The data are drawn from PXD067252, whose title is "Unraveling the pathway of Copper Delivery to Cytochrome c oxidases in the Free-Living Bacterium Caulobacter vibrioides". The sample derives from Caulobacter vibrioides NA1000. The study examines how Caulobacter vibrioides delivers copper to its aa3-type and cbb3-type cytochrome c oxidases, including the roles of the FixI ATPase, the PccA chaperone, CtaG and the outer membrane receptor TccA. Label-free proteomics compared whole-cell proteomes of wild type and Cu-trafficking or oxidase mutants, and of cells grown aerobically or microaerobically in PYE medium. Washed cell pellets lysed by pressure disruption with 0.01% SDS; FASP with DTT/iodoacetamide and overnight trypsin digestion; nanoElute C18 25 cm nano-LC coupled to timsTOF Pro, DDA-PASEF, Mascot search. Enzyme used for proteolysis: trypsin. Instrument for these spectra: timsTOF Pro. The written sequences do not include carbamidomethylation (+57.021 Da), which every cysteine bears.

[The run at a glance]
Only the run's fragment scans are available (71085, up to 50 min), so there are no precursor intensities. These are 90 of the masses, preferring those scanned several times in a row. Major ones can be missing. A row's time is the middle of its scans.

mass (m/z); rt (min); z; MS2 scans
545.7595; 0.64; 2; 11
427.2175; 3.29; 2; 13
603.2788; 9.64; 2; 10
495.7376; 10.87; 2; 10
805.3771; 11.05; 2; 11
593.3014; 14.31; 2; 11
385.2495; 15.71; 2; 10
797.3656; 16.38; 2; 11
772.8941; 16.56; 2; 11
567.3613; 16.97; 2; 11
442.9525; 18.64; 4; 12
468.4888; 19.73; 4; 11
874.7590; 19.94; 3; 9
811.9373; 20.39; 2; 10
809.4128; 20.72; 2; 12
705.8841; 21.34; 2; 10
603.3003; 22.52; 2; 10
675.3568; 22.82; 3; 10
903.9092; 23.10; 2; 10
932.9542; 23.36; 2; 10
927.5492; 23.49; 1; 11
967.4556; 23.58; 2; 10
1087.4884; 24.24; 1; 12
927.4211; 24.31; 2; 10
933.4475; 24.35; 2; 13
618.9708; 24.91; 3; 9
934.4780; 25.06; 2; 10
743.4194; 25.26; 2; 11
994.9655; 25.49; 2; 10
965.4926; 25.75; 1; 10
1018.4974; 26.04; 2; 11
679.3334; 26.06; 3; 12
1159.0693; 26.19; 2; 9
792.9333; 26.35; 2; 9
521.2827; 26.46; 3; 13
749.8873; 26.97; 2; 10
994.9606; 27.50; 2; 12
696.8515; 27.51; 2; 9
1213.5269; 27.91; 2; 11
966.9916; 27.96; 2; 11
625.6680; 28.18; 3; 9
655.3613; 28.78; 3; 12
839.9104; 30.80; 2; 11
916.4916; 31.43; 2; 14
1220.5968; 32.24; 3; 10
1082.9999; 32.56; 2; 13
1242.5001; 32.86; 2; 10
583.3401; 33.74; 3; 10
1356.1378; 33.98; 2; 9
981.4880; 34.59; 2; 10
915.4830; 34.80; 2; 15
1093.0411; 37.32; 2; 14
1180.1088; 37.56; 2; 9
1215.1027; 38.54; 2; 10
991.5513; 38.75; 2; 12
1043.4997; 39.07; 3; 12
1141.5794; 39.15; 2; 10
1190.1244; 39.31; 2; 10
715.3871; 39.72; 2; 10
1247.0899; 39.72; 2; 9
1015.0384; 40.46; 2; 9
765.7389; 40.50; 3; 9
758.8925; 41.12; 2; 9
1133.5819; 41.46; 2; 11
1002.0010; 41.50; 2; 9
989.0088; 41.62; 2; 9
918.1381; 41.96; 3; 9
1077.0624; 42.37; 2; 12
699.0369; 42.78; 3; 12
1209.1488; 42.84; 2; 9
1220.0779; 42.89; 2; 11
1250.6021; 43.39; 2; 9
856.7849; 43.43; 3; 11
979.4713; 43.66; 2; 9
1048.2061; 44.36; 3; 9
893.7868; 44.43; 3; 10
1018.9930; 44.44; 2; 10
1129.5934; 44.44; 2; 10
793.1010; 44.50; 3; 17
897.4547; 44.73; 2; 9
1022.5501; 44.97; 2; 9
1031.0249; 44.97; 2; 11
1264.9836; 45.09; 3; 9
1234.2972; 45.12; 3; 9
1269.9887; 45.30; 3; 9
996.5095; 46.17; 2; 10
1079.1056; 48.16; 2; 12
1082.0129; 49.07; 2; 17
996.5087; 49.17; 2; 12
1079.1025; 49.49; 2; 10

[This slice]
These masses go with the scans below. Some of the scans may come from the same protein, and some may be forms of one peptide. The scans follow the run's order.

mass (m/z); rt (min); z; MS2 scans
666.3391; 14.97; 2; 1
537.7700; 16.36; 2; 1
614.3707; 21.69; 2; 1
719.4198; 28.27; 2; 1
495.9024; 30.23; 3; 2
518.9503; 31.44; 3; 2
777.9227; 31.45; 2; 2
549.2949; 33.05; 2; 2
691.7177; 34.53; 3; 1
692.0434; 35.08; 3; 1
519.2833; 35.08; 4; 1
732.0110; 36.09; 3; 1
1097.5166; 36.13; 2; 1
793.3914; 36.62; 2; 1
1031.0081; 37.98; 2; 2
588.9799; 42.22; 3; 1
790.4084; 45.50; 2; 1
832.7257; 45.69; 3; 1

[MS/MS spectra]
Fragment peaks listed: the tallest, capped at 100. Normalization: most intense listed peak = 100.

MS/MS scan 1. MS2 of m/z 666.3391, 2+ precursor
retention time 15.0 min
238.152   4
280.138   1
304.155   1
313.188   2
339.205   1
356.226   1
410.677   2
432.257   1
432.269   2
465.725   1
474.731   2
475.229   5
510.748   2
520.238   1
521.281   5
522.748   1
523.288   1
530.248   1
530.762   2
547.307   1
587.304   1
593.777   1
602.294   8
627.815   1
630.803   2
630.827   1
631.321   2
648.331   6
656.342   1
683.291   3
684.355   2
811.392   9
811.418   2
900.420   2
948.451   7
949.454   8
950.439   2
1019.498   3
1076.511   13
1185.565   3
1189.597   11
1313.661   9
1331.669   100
Annotation: 432.26 y3, 648.33 y5, 811.39 y6, 948.45 y7, 474.73 y7++, 1019.50 y8, 1076.51 y9, 1189.60 y10, 630.83 y11++, 313.19 b4, 521.28 b6, 684.36 b7, 900.42 b9, 1185.57 b11, 465.73 y7-H2O++, 238.15 b3-H2O, 1331.67 prec, 949.45 y7 13C
Likeliest peptide: AALGAHYTDREK (0.99)

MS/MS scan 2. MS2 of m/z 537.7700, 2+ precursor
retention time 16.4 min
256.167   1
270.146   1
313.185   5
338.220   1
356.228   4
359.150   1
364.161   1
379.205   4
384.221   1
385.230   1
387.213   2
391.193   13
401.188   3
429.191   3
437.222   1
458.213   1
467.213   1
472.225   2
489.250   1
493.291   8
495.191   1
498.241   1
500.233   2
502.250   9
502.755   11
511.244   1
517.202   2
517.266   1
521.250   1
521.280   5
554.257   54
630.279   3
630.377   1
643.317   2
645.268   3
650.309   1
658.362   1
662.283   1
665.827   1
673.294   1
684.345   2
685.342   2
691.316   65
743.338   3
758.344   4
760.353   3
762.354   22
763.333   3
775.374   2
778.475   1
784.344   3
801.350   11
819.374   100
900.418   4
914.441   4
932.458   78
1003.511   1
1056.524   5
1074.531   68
Relative to scan 1, the neutral mass is about 257.14 Da lighter. Recurring here: scan 1's b4, b6, b7 and b9. Moved by the same mass: that scan's y5 to 391.19 (y3 here), y6 to 554.26 (y4 here), y7 to 691.32 (y5 here), y8 to 762.35 (y6 here), y9 to 819.37 (y7 here).
Annotation: 391.19 y3, 554.26 y4, 691.32 y5, 762.35 y6, 819.37 y7, 932.46 y8, 502.25 y9++, 256.17 b3, 313.19 b4, 384.22 b5, 521.28 b6, 684.35 b7, 900.42 b9, 401.19 y7-H2O++, 914.44 y8-H2O, 458.21 y8-NH3++, 356.23 a5, 493.29 a6, 1074.53 prec, 517.20 int HYTD
Likeliest peptide: AALGAHYTDR (0.99)

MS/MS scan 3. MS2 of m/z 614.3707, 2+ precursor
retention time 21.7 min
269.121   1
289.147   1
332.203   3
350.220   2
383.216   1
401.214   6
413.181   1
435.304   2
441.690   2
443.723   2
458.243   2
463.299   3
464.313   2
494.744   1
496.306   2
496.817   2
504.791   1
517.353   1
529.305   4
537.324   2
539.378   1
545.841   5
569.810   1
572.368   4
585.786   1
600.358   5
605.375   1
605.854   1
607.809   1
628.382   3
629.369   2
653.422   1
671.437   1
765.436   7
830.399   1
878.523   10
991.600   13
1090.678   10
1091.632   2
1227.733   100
Annotation: 401.21 y3, 529.31 y4, 628.38 y5, 765.44 y6, 383.22 y6++, 878.52 y7, 991.60 y8, 496.31 y8++, 1090.68 y9, 545.84 y9++, 350.22 b3, 463.30 b4, 600.36 b5, 537.32 y9-NH3++, 332.20 b3-H2O, 572.37 a5, 605.38 prec-H2O++, 605.85 prec-NH3++, 1227.73 prec
Likeliest peptide: HVLLHVKPER (0.99)

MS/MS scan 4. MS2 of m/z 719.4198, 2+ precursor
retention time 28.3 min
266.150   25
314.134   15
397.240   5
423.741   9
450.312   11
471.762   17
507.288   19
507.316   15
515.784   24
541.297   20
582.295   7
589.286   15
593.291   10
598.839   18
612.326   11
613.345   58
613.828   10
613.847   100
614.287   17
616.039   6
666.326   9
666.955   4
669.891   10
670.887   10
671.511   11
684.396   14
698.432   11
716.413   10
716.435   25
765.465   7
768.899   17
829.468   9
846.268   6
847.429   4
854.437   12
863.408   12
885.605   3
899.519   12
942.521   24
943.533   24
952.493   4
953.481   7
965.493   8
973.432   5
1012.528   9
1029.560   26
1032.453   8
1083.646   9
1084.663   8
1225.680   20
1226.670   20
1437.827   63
Annotation: 716.44 y7, 942.52 y9, 471.76 y9++, 1029.56 y10, 1225.68 y12, 613.35 y12++, 669.89 y13++, 698.43 y7-H2O, 1012.53 y10-NH3, 1437.83 prec, 314.13 int SPE, 943.53 y9 13C
Likeliest peptide: VLPVSPEAGAELKK (0.90)

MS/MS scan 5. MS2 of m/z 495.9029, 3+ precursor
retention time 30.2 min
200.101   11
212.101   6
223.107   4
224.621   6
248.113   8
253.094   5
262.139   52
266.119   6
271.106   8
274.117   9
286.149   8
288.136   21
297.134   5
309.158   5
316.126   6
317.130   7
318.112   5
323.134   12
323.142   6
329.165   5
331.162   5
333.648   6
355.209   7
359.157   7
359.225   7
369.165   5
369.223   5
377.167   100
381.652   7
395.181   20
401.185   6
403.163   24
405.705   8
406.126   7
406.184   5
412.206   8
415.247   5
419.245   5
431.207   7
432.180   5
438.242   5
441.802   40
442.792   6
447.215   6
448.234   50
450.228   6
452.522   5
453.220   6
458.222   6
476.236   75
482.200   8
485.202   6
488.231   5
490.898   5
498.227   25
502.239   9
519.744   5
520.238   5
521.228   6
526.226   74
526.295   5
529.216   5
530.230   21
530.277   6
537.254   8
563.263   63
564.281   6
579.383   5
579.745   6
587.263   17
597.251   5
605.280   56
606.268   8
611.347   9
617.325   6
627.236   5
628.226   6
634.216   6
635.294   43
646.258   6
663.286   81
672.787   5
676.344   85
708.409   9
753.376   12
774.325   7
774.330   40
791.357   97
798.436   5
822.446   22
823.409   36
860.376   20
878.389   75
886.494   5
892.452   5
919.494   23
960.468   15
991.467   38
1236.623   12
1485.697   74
Annotation: 448.23 y3, 224.62 y3++, 563.26 y4, 676.34 y5, 823.41 y6, 412.21 y6++, 960.47 y7, 200.10 b2, 526.23 b5, 663.29 b6, 519.74 b9++, 431.21 y3-NH3, 635.29 y10-NH3++, 646.26 b6-NH3, 323.14 b6-H2O++, 453.22 b8-H2O++, 1485.70 prec
Likeliest peptide: QAS(-18.01)QEHFLDLCR (0.55); or QASQE(-18.01)HFLDLCR (0.30)
The fragments leave the site open.

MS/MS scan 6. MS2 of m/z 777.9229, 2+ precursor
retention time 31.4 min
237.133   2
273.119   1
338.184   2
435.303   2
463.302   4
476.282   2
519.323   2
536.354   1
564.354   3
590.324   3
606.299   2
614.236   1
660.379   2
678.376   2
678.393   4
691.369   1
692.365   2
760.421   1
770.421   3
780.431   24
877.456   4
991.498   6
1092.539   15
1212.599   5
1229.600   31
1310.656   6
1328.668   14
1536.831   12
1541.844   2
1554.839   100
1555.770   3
Annotation: 476.28 y4, 590.32 y5, 691.37 y6, 877.46 y7, 991.50 y8, 1092.54 y9, 1229.60 y10, 1328.67 y11, 463.30 b4, 564.35 b5, 678.39 b6, 606.30 y10-H2O++, 1310.66 y11-H2O, 660.38 b6-H2O, 536.35 a5, 1554.84 prec, 338.18 int VHT
Likeliest peptide: IIVHTNWTNTISR (0.99)

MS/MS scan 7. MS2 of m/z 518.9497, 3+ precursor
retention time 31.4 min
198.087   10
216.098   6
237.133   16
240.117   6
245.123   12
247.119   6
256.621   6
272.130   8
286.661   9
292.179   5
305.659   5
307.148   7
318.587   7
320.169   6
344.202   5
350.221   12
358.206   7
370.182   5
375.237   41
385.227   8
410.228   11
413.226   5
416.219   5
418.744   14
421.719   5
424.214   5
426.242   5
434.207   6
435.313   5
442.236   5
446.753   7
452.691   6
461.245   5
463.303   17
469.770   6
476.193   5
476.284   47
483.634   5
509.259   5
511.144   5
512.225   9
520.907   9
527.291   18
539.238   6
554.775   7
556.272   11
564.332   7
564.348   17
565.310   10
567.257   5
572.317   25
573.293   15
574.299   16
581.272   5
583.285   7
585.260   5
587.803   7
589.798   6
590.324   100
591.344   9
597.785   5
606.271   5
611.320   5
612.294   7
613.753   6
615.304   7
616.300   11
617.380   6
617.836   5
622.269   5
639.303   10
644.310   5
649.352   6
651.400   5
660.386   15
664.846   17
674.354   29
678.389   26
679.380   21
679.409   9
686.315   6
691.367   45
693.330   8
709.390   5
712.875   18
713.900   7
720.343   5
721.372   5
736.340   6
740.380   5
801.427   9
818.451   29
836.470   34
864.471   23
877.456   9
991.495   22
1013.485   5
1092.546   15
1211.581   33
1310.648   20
Same neutral mass as scan 6, at another charge and at about the same time. The peaks in common include that scan's b5, b6, y4, y5, y6, y7, y8 and y9.
Annotation: 375.24 y3, 476.28 y4, 590.32 y5, 691.37 y6, 877.46 y7, 991.50 y8, 1092.55 y9, 615.30 y10++, 664.85 y11++, 721.37 y12++, 463.30 b4, 564.35 b5, 678.39 b6, 864.47 b7, 245.12 y2-NH3, 358.21 y3-NH3, 572.32 y5-H2O, 573.29 y5-NH3, 286.66 y5-H2O++, 674.35 y6-NH3, 1211.58 y10-H2O, 1310.65 y11-H2O, 712.88 y12-NH3++, 660.39 b6-H2O, 198.09 int TN-H2O, 216.10 int TN, 237.13 int VH, 350.22 int IVH, 539.24 int HTNW
Likeliest peptide: IIVHTNWTNTISR (0.99)

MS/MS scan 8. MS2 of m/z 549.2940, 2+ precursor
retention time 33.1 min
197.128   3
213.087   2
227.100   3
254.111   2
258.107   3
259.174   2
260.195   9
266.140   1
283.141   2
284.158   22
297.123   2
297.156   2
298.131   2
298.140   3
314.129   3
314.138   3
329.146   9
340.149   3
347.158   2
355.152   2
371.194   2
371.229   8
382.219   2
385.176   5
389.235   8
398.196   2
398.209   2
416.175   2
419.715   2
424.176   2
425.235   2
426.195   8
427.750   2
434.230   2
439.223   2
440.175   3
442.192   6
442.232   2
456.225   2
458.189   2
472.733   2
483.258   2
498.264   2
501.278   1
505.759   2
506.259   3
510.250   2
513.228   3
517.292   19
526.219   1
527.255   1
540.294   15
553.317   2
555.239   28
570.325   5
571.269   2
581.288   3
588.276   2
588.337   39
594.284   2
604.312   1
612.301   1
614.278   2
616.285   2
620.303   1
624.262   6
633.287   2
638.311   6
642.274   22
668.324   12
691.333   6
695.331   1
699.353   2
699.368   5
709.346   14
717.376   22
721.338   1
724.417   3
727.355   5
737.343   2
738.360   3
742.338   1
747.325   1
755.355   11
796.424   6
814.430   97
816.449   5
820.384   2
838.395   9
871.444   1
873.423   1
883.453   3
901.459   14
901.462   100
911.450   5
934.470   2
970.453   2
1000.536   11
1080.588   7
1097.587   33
Annotation: 260.20 y2, 389.24 y3, 517.29 y5, 588.34 y6, 717.38 y7, 814.43 y8, 901.46 y9, 1000.54 y10, 197.13 b2, 284.16 b3, 510.25 b5, 581.29 b6, 638.31 b7, 709.35 b8, 838.40 b9, 371.23 y3-H2O, 570.33 y6-H2O, 699.37 y7-H2O, 796.42 y8-H2O, 883.45 y9-H2O, 442.23 y9-H2O++, 620.30 b7-H2O, 691.33 b8-H2O, 820.38 b9-H2O, 540.29 prec-H2O++, 227.10 int PE, 258.11 int EAG, 298.14 int PEA, 329.15 int EAGA, 426.20 int PEAGA, 555.24 int PEAGAE
Likeliest peptide: PVSPEAGAELK (0.99)

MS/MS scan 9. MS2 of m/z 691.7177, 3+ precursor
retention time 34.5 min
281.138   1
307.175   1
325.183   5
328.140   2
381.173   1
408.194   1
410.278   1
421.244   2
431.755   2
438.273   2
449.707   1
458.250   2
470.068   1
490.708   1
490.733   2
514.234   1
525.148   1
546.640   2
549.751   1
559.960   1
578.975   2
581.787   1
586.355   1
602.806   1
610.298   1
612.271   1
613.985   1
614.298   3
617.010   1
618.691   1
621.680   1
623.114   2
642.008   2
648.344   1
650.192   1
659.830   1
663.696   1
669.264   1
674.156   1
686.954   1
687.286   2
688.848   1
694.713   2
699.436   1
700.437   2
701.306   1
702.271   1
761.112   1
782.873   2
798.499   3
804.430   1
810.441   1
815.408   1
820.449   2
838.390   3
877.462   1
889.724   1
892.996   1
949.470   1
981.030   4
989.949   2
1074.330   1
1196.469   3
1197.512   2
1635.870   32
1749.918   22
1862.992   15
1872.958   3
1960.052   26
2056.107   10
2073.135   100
Annotation: 458.25 y3, 586.36 y4, 699.44 y5, 798.50 y6, 1635.87 y14, 1749.92 y15, 1862.99 y16, 1960.05 y17, 438.27 b4, 431.76 b8++, 421.24 b4-NH3, 410.28 a4, 2073.14 prec
Likeliest peptide: LPLNPNGRPNSDVLKPWR (0.99)

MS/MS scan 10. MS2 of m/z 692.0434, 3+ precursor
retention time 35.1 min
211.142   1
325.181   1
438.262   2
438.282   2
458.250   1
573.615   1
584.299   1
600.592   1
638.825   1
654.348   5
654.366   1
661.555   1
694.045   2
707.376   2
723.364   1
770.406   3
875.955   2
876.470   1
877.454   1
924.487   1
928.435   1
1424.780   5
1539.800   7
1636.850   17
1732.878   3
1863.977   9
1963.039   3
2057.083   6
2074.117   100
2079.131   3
Compared with scan 9, the neutral mass is about 0.98 Da heavier. Shared peaks include scan 9's y3. Moved by the same mass: scan 9's y14 to 1636.85, y16 to 1863.98.
Annotation: 458.25 y3, 1424.78 y12, 1539.80 y13, 770.41 y13++, 1636.85 y14, 875.96 y15++, 1863.98 y16, 654.35 y17+++, 211.14 b2, 707.38 b7, 638.83 b12++, 1732.88 y15-H2O, 2074.12 prec
Likeliest peptide: LPLNPN(+0.98)GRPNSDVLKPWR (0.85)

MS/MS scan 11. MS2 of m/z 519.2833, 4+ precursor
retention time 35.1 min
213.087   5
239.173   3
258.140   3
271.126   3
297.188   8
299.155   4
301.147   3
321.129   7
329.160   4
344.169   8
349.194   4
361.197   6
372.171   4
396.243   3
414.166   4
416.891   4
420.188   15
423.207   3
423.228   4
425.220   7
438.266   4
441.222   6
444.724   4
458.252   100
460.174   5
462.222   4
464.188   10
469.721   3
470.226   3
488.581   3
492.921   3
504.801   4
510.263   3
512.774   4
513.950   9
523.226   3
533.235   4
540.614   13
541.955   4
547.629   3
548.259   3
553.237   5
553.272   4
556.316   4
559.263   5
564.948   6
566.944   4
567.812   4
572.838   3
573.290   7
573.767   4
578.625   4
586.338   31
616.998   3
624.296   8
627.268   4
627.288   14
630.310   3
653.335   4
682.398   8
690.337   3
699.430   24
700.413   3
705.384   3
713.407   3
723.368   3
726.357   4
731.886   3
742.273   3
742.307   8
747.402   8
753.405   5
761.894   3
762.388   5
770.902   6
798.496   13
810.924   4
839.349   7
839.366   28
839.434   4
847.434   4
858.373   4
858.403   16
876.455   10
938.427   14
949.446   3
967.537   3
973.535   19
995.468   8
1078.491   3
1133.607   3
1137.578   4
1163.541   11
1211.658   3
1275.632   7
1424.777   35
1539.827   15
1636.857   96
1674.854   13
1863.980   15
Same neutral mass as scan 10, at another charge and at about the same time. Shared peaks include scan 10's y3, y12, y13, y14 and y16.
Annotation: 361.20 y2, 458.25 y3, 586.34 y4, 699.43 y5, 798.50 y6, 1211.66 y10, 1424.78 y12, 1539.83 y13, 1636.86 y14, 1863.98 y16, 438.27 b4, 344.17 y2-NH3, 441.22 y3-NH3, 682.40 y5-NH3, 761.89 y13-NH3++, 690.34 b7-NH3, 423.23 b8-H2O++, 630.31 b12-NH3++, 213.09 int PN(+0.98)
Likeliest peptide: LPLNPN(+0.98)GRPNSDVLKPWR (0.95)

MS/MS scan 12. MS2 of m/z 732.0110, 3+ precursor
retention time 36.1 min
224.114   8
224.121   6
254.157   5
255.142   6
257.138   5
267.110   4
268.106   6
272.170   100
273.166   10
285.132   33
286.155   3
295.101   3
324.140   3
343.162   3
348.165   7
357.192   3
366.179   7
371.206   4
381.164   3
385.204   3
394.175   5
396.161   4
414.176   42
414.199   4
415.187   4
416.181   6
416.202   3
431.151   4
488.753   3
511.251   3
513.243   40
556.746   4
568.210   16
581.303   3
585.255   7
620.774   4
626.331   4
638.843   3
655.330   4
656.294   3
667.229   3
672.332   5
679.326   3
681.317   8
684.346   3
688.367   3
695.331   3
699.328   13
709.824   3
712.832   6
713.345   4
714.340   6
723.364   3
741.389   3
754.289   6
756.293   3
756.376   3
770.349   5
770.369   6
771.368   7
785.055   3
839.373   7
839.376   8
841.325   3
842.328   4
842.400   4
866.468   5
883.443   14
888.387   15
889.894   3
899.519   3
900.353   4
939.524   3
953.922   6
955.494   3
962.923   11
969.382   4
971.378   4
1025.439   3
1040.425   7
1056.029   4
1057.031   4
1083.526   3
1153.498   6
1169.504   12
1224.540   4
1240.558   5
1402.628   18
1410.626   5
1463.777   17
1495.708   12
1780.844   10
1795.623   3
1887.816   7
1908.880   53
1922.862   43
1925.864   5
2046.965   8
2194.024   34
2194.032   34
Annotation: 272.17 y2, 839.38 y8, 1025.44 y9, 556.75 y10++, 1169.50 y11, 585.26 y11++, 1240.56 y12, 620.77 y12++, 656.29 y13++, 712.83 y14++, 1495.71 y15, 1780.84 y17, 2046.97 y19, 285.13 b2, 414.18 b3, 513.24 b4, 699.33 b5, 770.37 b6, 883.44 b7, 1922.86 b18, 255.14 y2-NH3, 396.16 b3-H2O, 681.32 b5-H2O, 257.14 a2, 2194.02 prec, 267.11 int HE, 286.16 int VW, 348.17 int HEV-H2O, 357.19 int VWA, 366.18 int HEV, 371.21 int WAL, 381.16 int WHG
Likeliest peptide: FHEVWALAAGSWHGSGNDPR (0.99)

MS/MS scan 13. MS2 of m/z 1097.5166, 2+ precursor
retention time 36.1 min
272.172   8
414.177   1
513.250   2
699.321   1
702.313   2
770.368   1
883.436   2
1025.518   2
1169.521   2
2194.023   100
Same neutral mass as scan 12, at another charge and at about the same time. The peaks in common include that scan's b3, b4, b5, b6, b7, y2 and y11.
Annotation: 272.17 y2, 702.31 y7, 1169.52 y11, 414.18 b3, 513.25 b4, 699.32 b5, 770.37 b6, 883.44 b7, 1025.52 b9, 2194.02 prec
Likeliest peptide: FHEVWALAAGSWHGSGNDPR (0.90)

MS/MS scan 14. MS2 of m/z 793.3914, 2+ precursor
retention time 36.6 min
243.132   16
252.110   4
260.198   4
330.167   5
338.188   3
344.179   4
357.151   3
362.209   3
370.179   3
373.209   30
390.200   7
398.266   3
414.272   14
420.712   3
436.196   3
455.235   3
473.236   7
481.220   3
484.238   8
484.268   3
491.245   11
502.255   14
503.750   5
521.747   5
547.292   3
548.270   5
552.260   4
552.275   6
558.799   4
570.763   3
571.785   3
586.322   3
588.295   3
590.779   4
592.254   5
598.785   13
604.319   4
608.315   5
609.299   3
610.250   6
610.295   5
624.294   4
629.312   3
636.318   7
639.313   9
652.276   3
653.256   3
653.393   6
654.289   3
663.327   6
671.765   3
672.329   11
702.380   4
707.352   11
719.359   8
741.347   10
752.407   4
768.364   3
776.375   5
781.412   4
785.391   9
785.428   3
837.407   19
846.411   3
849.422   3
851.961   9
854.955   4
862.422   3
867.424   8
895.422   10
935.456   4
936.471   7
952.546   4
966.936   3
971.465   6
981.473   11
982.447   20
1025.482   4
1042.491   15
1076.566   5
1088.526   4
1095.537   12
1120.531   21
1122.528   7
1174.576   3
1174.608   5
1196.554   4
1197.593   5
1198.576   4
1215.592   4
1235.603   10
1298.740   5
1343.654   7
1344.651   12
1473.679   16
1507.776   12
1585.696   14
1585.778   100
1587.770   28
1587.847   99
Annotation: 373.21 y3, 502.26 y4, 639.31 y5, 752.41 y6, 867.42 y7, 982.45 y8, 1095.54 y9, 548.27 y9++, 598.79 y10++, 1343.65 y11, 672.33 y11++, 243.13 b2, 390.20 b3, 491.25 b4, 719.36 b6, 484.24 y4-H2O, 849.42 y7-H2O, 663.33 y11-H2O++, 473.24 b4-H2O, 586.32 b5-H2O, 362.21 a3, 1585.78 prec, 1344.65 y11 13C
Likeliest peptide: IEFTLDDLHEPEK (0.99)
Further peaks fit a co-eluting peptide: SLEAEGHIPGELVFGVDEHNPK [z=3] - 330.17 b3, 837.41 b8, 1042.49 y9, 1120.53 b11

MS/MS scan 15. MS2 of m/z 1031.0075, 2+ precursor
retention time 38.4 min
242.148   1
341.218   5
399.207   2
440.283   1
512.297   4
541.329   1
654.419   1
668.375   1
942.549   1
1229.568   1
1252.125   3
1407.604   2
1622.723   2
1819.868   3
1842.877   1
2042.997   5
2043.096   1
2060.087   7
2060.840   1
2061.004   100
Annotation: 399.21 y3, 512.30 y4, 668.38 y6, 1407.60 y12, 1819.87 y16, 242.15 b2, 341.22 b3, 440.28 b4, 541.33 b5, 654.42 b6, 2061.00 prec
Likeliest peptide: LQVVTLDDDCSFGVLHSR (0.90)

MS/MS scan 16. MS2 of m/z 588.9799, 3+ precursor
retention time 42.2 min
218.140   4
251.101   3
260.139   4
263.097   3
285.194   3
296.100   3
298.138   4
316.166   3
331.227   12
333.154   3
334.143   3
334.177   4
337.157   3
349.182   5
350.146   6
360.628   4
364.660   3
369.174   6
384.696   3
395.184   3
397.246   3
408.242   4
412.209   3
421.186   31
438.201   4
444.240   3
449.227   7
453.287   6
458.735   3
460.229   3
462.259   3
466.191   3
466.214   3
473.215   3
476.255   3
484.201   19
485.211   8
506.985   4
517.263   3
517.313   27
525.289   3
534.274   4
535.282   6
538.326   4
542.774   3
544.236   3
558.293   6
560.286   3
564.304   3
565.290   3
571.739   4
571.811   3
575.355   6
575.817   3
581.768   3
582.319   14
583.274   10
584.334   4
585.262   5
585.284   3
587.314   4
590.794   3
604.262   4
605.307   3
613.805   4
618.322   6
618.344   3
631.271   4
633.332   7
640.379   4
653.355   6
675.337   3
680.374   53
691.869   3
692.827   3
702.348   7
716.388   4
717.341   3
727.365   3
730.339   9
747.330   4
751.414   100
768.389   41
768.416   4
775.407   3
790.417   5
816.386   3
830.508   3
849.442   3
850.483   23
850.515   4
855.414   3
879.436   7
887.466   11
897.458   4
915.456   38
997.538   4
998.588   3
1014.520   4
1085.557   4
Annotation: 517.31 y4, 680.37 y5, 751.41 y6, 850.48 y7, 997.54 y8, 790.42 y14++, 285.19 b3, 453.29 b5, 582.32 b6, 653.36 b7, 768.39 b8, 384.70 b8++, 915.46 b9, 1014.52 b10, 1085.56 b11, 218.14 b5-H2O++, 564.30 b6-H2O, 565.29 b6-NH3, 897.46 b9-H2O, 449.23 b9-H2O++, 534.27 b11-H2O++, 887.47 a9, 298.14 int PAE, 334.18 int VAY, 369.17 int PAEA, 421.19 int AYW, 484.20 int PAEAD, 631.27 int PAEADF
Likeliest peptide: GKVPAEADFVAYWIAK (0.99)

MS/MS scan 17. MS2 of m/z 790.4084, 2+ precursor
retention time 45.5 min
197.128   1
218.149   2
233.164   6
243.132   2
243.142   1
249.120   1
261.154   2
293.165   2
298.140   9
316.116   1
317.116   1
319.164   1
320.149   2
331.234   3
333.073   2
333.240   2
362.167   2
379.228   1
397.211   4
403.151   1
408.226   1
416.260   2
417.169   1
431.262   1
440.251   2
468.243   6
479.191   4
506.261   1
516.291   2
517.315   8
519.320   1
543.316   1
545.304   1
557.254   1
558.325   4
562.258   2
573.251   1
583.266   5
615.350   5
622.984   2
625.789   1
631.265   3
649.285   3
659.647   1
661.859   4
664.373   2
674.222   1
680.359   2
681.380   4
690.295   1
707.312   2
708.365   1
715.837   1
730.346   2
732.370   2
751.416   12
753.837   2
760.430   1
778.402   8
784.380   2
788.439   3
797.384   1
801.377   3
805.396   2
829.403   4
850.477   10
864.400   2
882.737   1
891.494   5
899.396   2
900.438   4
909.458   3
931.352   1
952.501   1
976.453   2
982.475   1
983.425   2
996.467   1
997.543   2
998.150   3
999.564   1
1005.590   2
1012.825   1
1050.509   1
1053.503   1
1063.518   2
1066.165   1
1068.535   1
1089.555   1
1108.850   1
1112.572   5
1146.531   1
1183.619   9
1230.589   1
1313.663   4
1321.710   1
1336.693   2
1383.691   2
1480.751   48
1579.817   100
Against scan 16, the neutral mass is about 185.12 Da lighter. The peaks in common include that scan's y4, y6, y7 and y8. Shifted by that mass: scan 16's b6 to 397.21 (b4 here), b7 to 468.24 (b5 here), b8 to 583.27 (b6 here), b9 to 730.35 (b7 here), b10 to 829.40 (b8 here).
Annotation: 218.15 y2, 331.23 y3, 517.32 y4, 751.42 y6, 850.48 y7, 997.54 y8, 1112.57 y9, 1183.62 y10, 1383.69 y12, 1480.75 y13, 197.13 b2, 397.21 b4, 468.24 b5, 583.27 b6, 730.35 b7, 829.40 b8, 900.44 b9, 1063.52 b10, 732.37 y13-NH3++, 440.25 a5, 1579.82 prec, 298.14 int PAE, 316.12 int EAD
Likeliest peptide: VPAEADFVAYWIAK (0.99)

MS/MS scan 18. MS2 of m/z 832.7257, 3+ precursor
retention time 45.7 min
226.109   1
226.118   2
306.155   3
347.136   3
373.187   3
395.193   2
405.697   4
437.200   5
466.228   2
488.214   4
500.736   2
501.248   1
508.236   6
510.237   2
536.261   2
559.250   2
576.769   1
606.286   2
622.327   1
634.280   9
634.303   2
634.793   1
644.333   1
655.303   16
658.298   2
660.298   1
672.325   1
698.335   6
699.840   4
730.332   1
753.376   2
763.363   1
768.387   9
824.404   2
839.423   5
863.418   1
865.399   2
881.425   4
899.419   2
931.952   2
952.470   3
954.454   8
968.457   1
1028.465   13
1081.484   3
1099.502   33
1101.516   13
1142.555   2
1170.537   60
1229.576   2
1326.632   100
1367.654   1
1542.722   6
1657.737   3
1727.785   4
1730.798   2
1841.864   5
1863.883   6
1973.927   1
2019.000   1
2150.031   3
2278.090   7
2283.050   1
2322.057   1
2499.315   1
Annotation: 306.16 y2, 437.20 y3, 508.24 y4, 655.30 y5, 768.39 y6, 839.42 y7, 954.45 y8, 1101.52 y9, 1229.58 y10, 1326.63 y11, 931.95 y17++, 2019.00 y18, 2150.03 y19, 2278.09 y20, 347.14 b3, 634.28 b5, 899.42 b8, 1028.47 b9, 1099.50 b10, 1170.54 b11, 634.30 b12++, 698.34 b13++, 1542.72 b14, 1657.74 b15, 1841.86 b17, 2322.06 b21, 606.29 y10-H2O++, 1081.48 b10-H2O, 576.77 b11-H2O++, 226.12 int PQ, 373.19 int PQF, 395.19 int PPAE, 466.23 int PPAEA, 488.21 int PQFD, 559.25 int PQFDA
Likeliest peptide: SMQMRPPAEAAPQFDALFAMMR (0.99)

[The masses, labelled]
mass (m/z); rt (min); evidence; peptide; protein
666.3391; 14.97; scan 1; AALGAHYTDREK; site-specific DNA-methyltransferase (adenine-specific) (A0A0H3C6H9)
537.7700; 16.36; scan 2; AALGAHYTDR; site-specific DNA-methyltransferase (adenine-specific) (A0A0H3C6H9)
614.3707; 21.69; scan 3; HVLLHVKPER; site-specific DNA-methyltransferase (adenine-specific) (A0A0H3C6H9)
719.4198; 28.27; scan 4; VLPVSPEAGAELKK; site-specific DNA-methyltransferase (adenine-specific) (A0A0H3C6H9)
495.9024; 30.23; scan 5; QAS(-18.01)QEHFLDLCR (site uncertain); site-specific DNA-methyltransferase (adenine-specific) (A0A0H3C6H9)
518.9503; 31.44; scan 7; IIVHTNWTNTISR; site-specific DNA-methyltransferase (adenine-specific) (A0A0H3C6H9)
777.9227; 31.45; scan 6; IIVHTNWTNTISR; site-specific DNA-methyltransferase (adenine-specific) (A0A0H3C6H9)
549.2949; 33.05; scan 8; PVSPEAGAELK; site-specific DNA-methyltransferase (adenine-specific) (A0A0H3C6H9)
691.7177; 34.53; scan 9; LPLNPNGRPNSDVLKPWR; site-specific DNA-methyltransferase (adenine-specific) (A0A0H3C6H9)
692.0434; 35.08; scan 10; LPLNPN(+0.98)GRPNSDVLKPWR; site-specific DNA-methyltransferase (adenine-specific) (A0A0H3C6H9)
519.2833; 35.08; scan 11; LPLNPN(+0.98)GRPNSDVLKPWR; site-specific DNA-methyltransferase (adenine-specific) (A0A0H3C6H9)
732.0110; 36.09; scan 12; FHEVWALAAGSWHGSGNDPR; site-specific DNA-methyltransferase (adenine-specific) (A0A0H3C6H9)
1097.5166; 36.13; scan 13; FHEVWALAAGSWHGSGNDPR; site-specific DNA-methyltransferase (adenine-specific) (A0A0H3C6H9)
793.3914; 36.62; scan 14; IEFTLDDLHEPEK; site-specific DNA-methyltransferase (adenine-specific) (A0A0H3C6H9)
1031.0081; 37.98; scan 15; LQVVTLDDDCSFGVLHSR; site-specific DNA-methyltransferase (adenine-specific) (A0A0H3C6H9)
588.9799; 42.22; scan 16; GKVPAEADFVAYWIAK; site-specific DNA-methyltransferase (adenine-specific) (A0A0H3C6H9)
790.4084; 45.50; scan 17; VPAEADFVAYWIAK; site-specific DNA-methyltransferase (adenine-specific) (A0A0H3C6H9)
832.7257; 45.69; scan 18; SMQMRPPAEAAPQFDALFAMMR; site-specific DNA-methyltransferase (adenine-specific) (A0A0H3C6H9)

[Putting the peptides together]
- Scans 1, 2, 3, 4, 5, 6, 7, 8, 9, 10, 11, 12, 13, 14, 15, 16, 17 and 18: 14 peptides of site-specific DNA-methyltransferase (adenine-specific) (CCNA_00869, A0A0H3C6H9). These scans cover residues 19-30, 110-122, 124-136, 214-235, 301-312, 551-566, 692-709, 744-753, 810-847 and 916-929 of its 985 residues.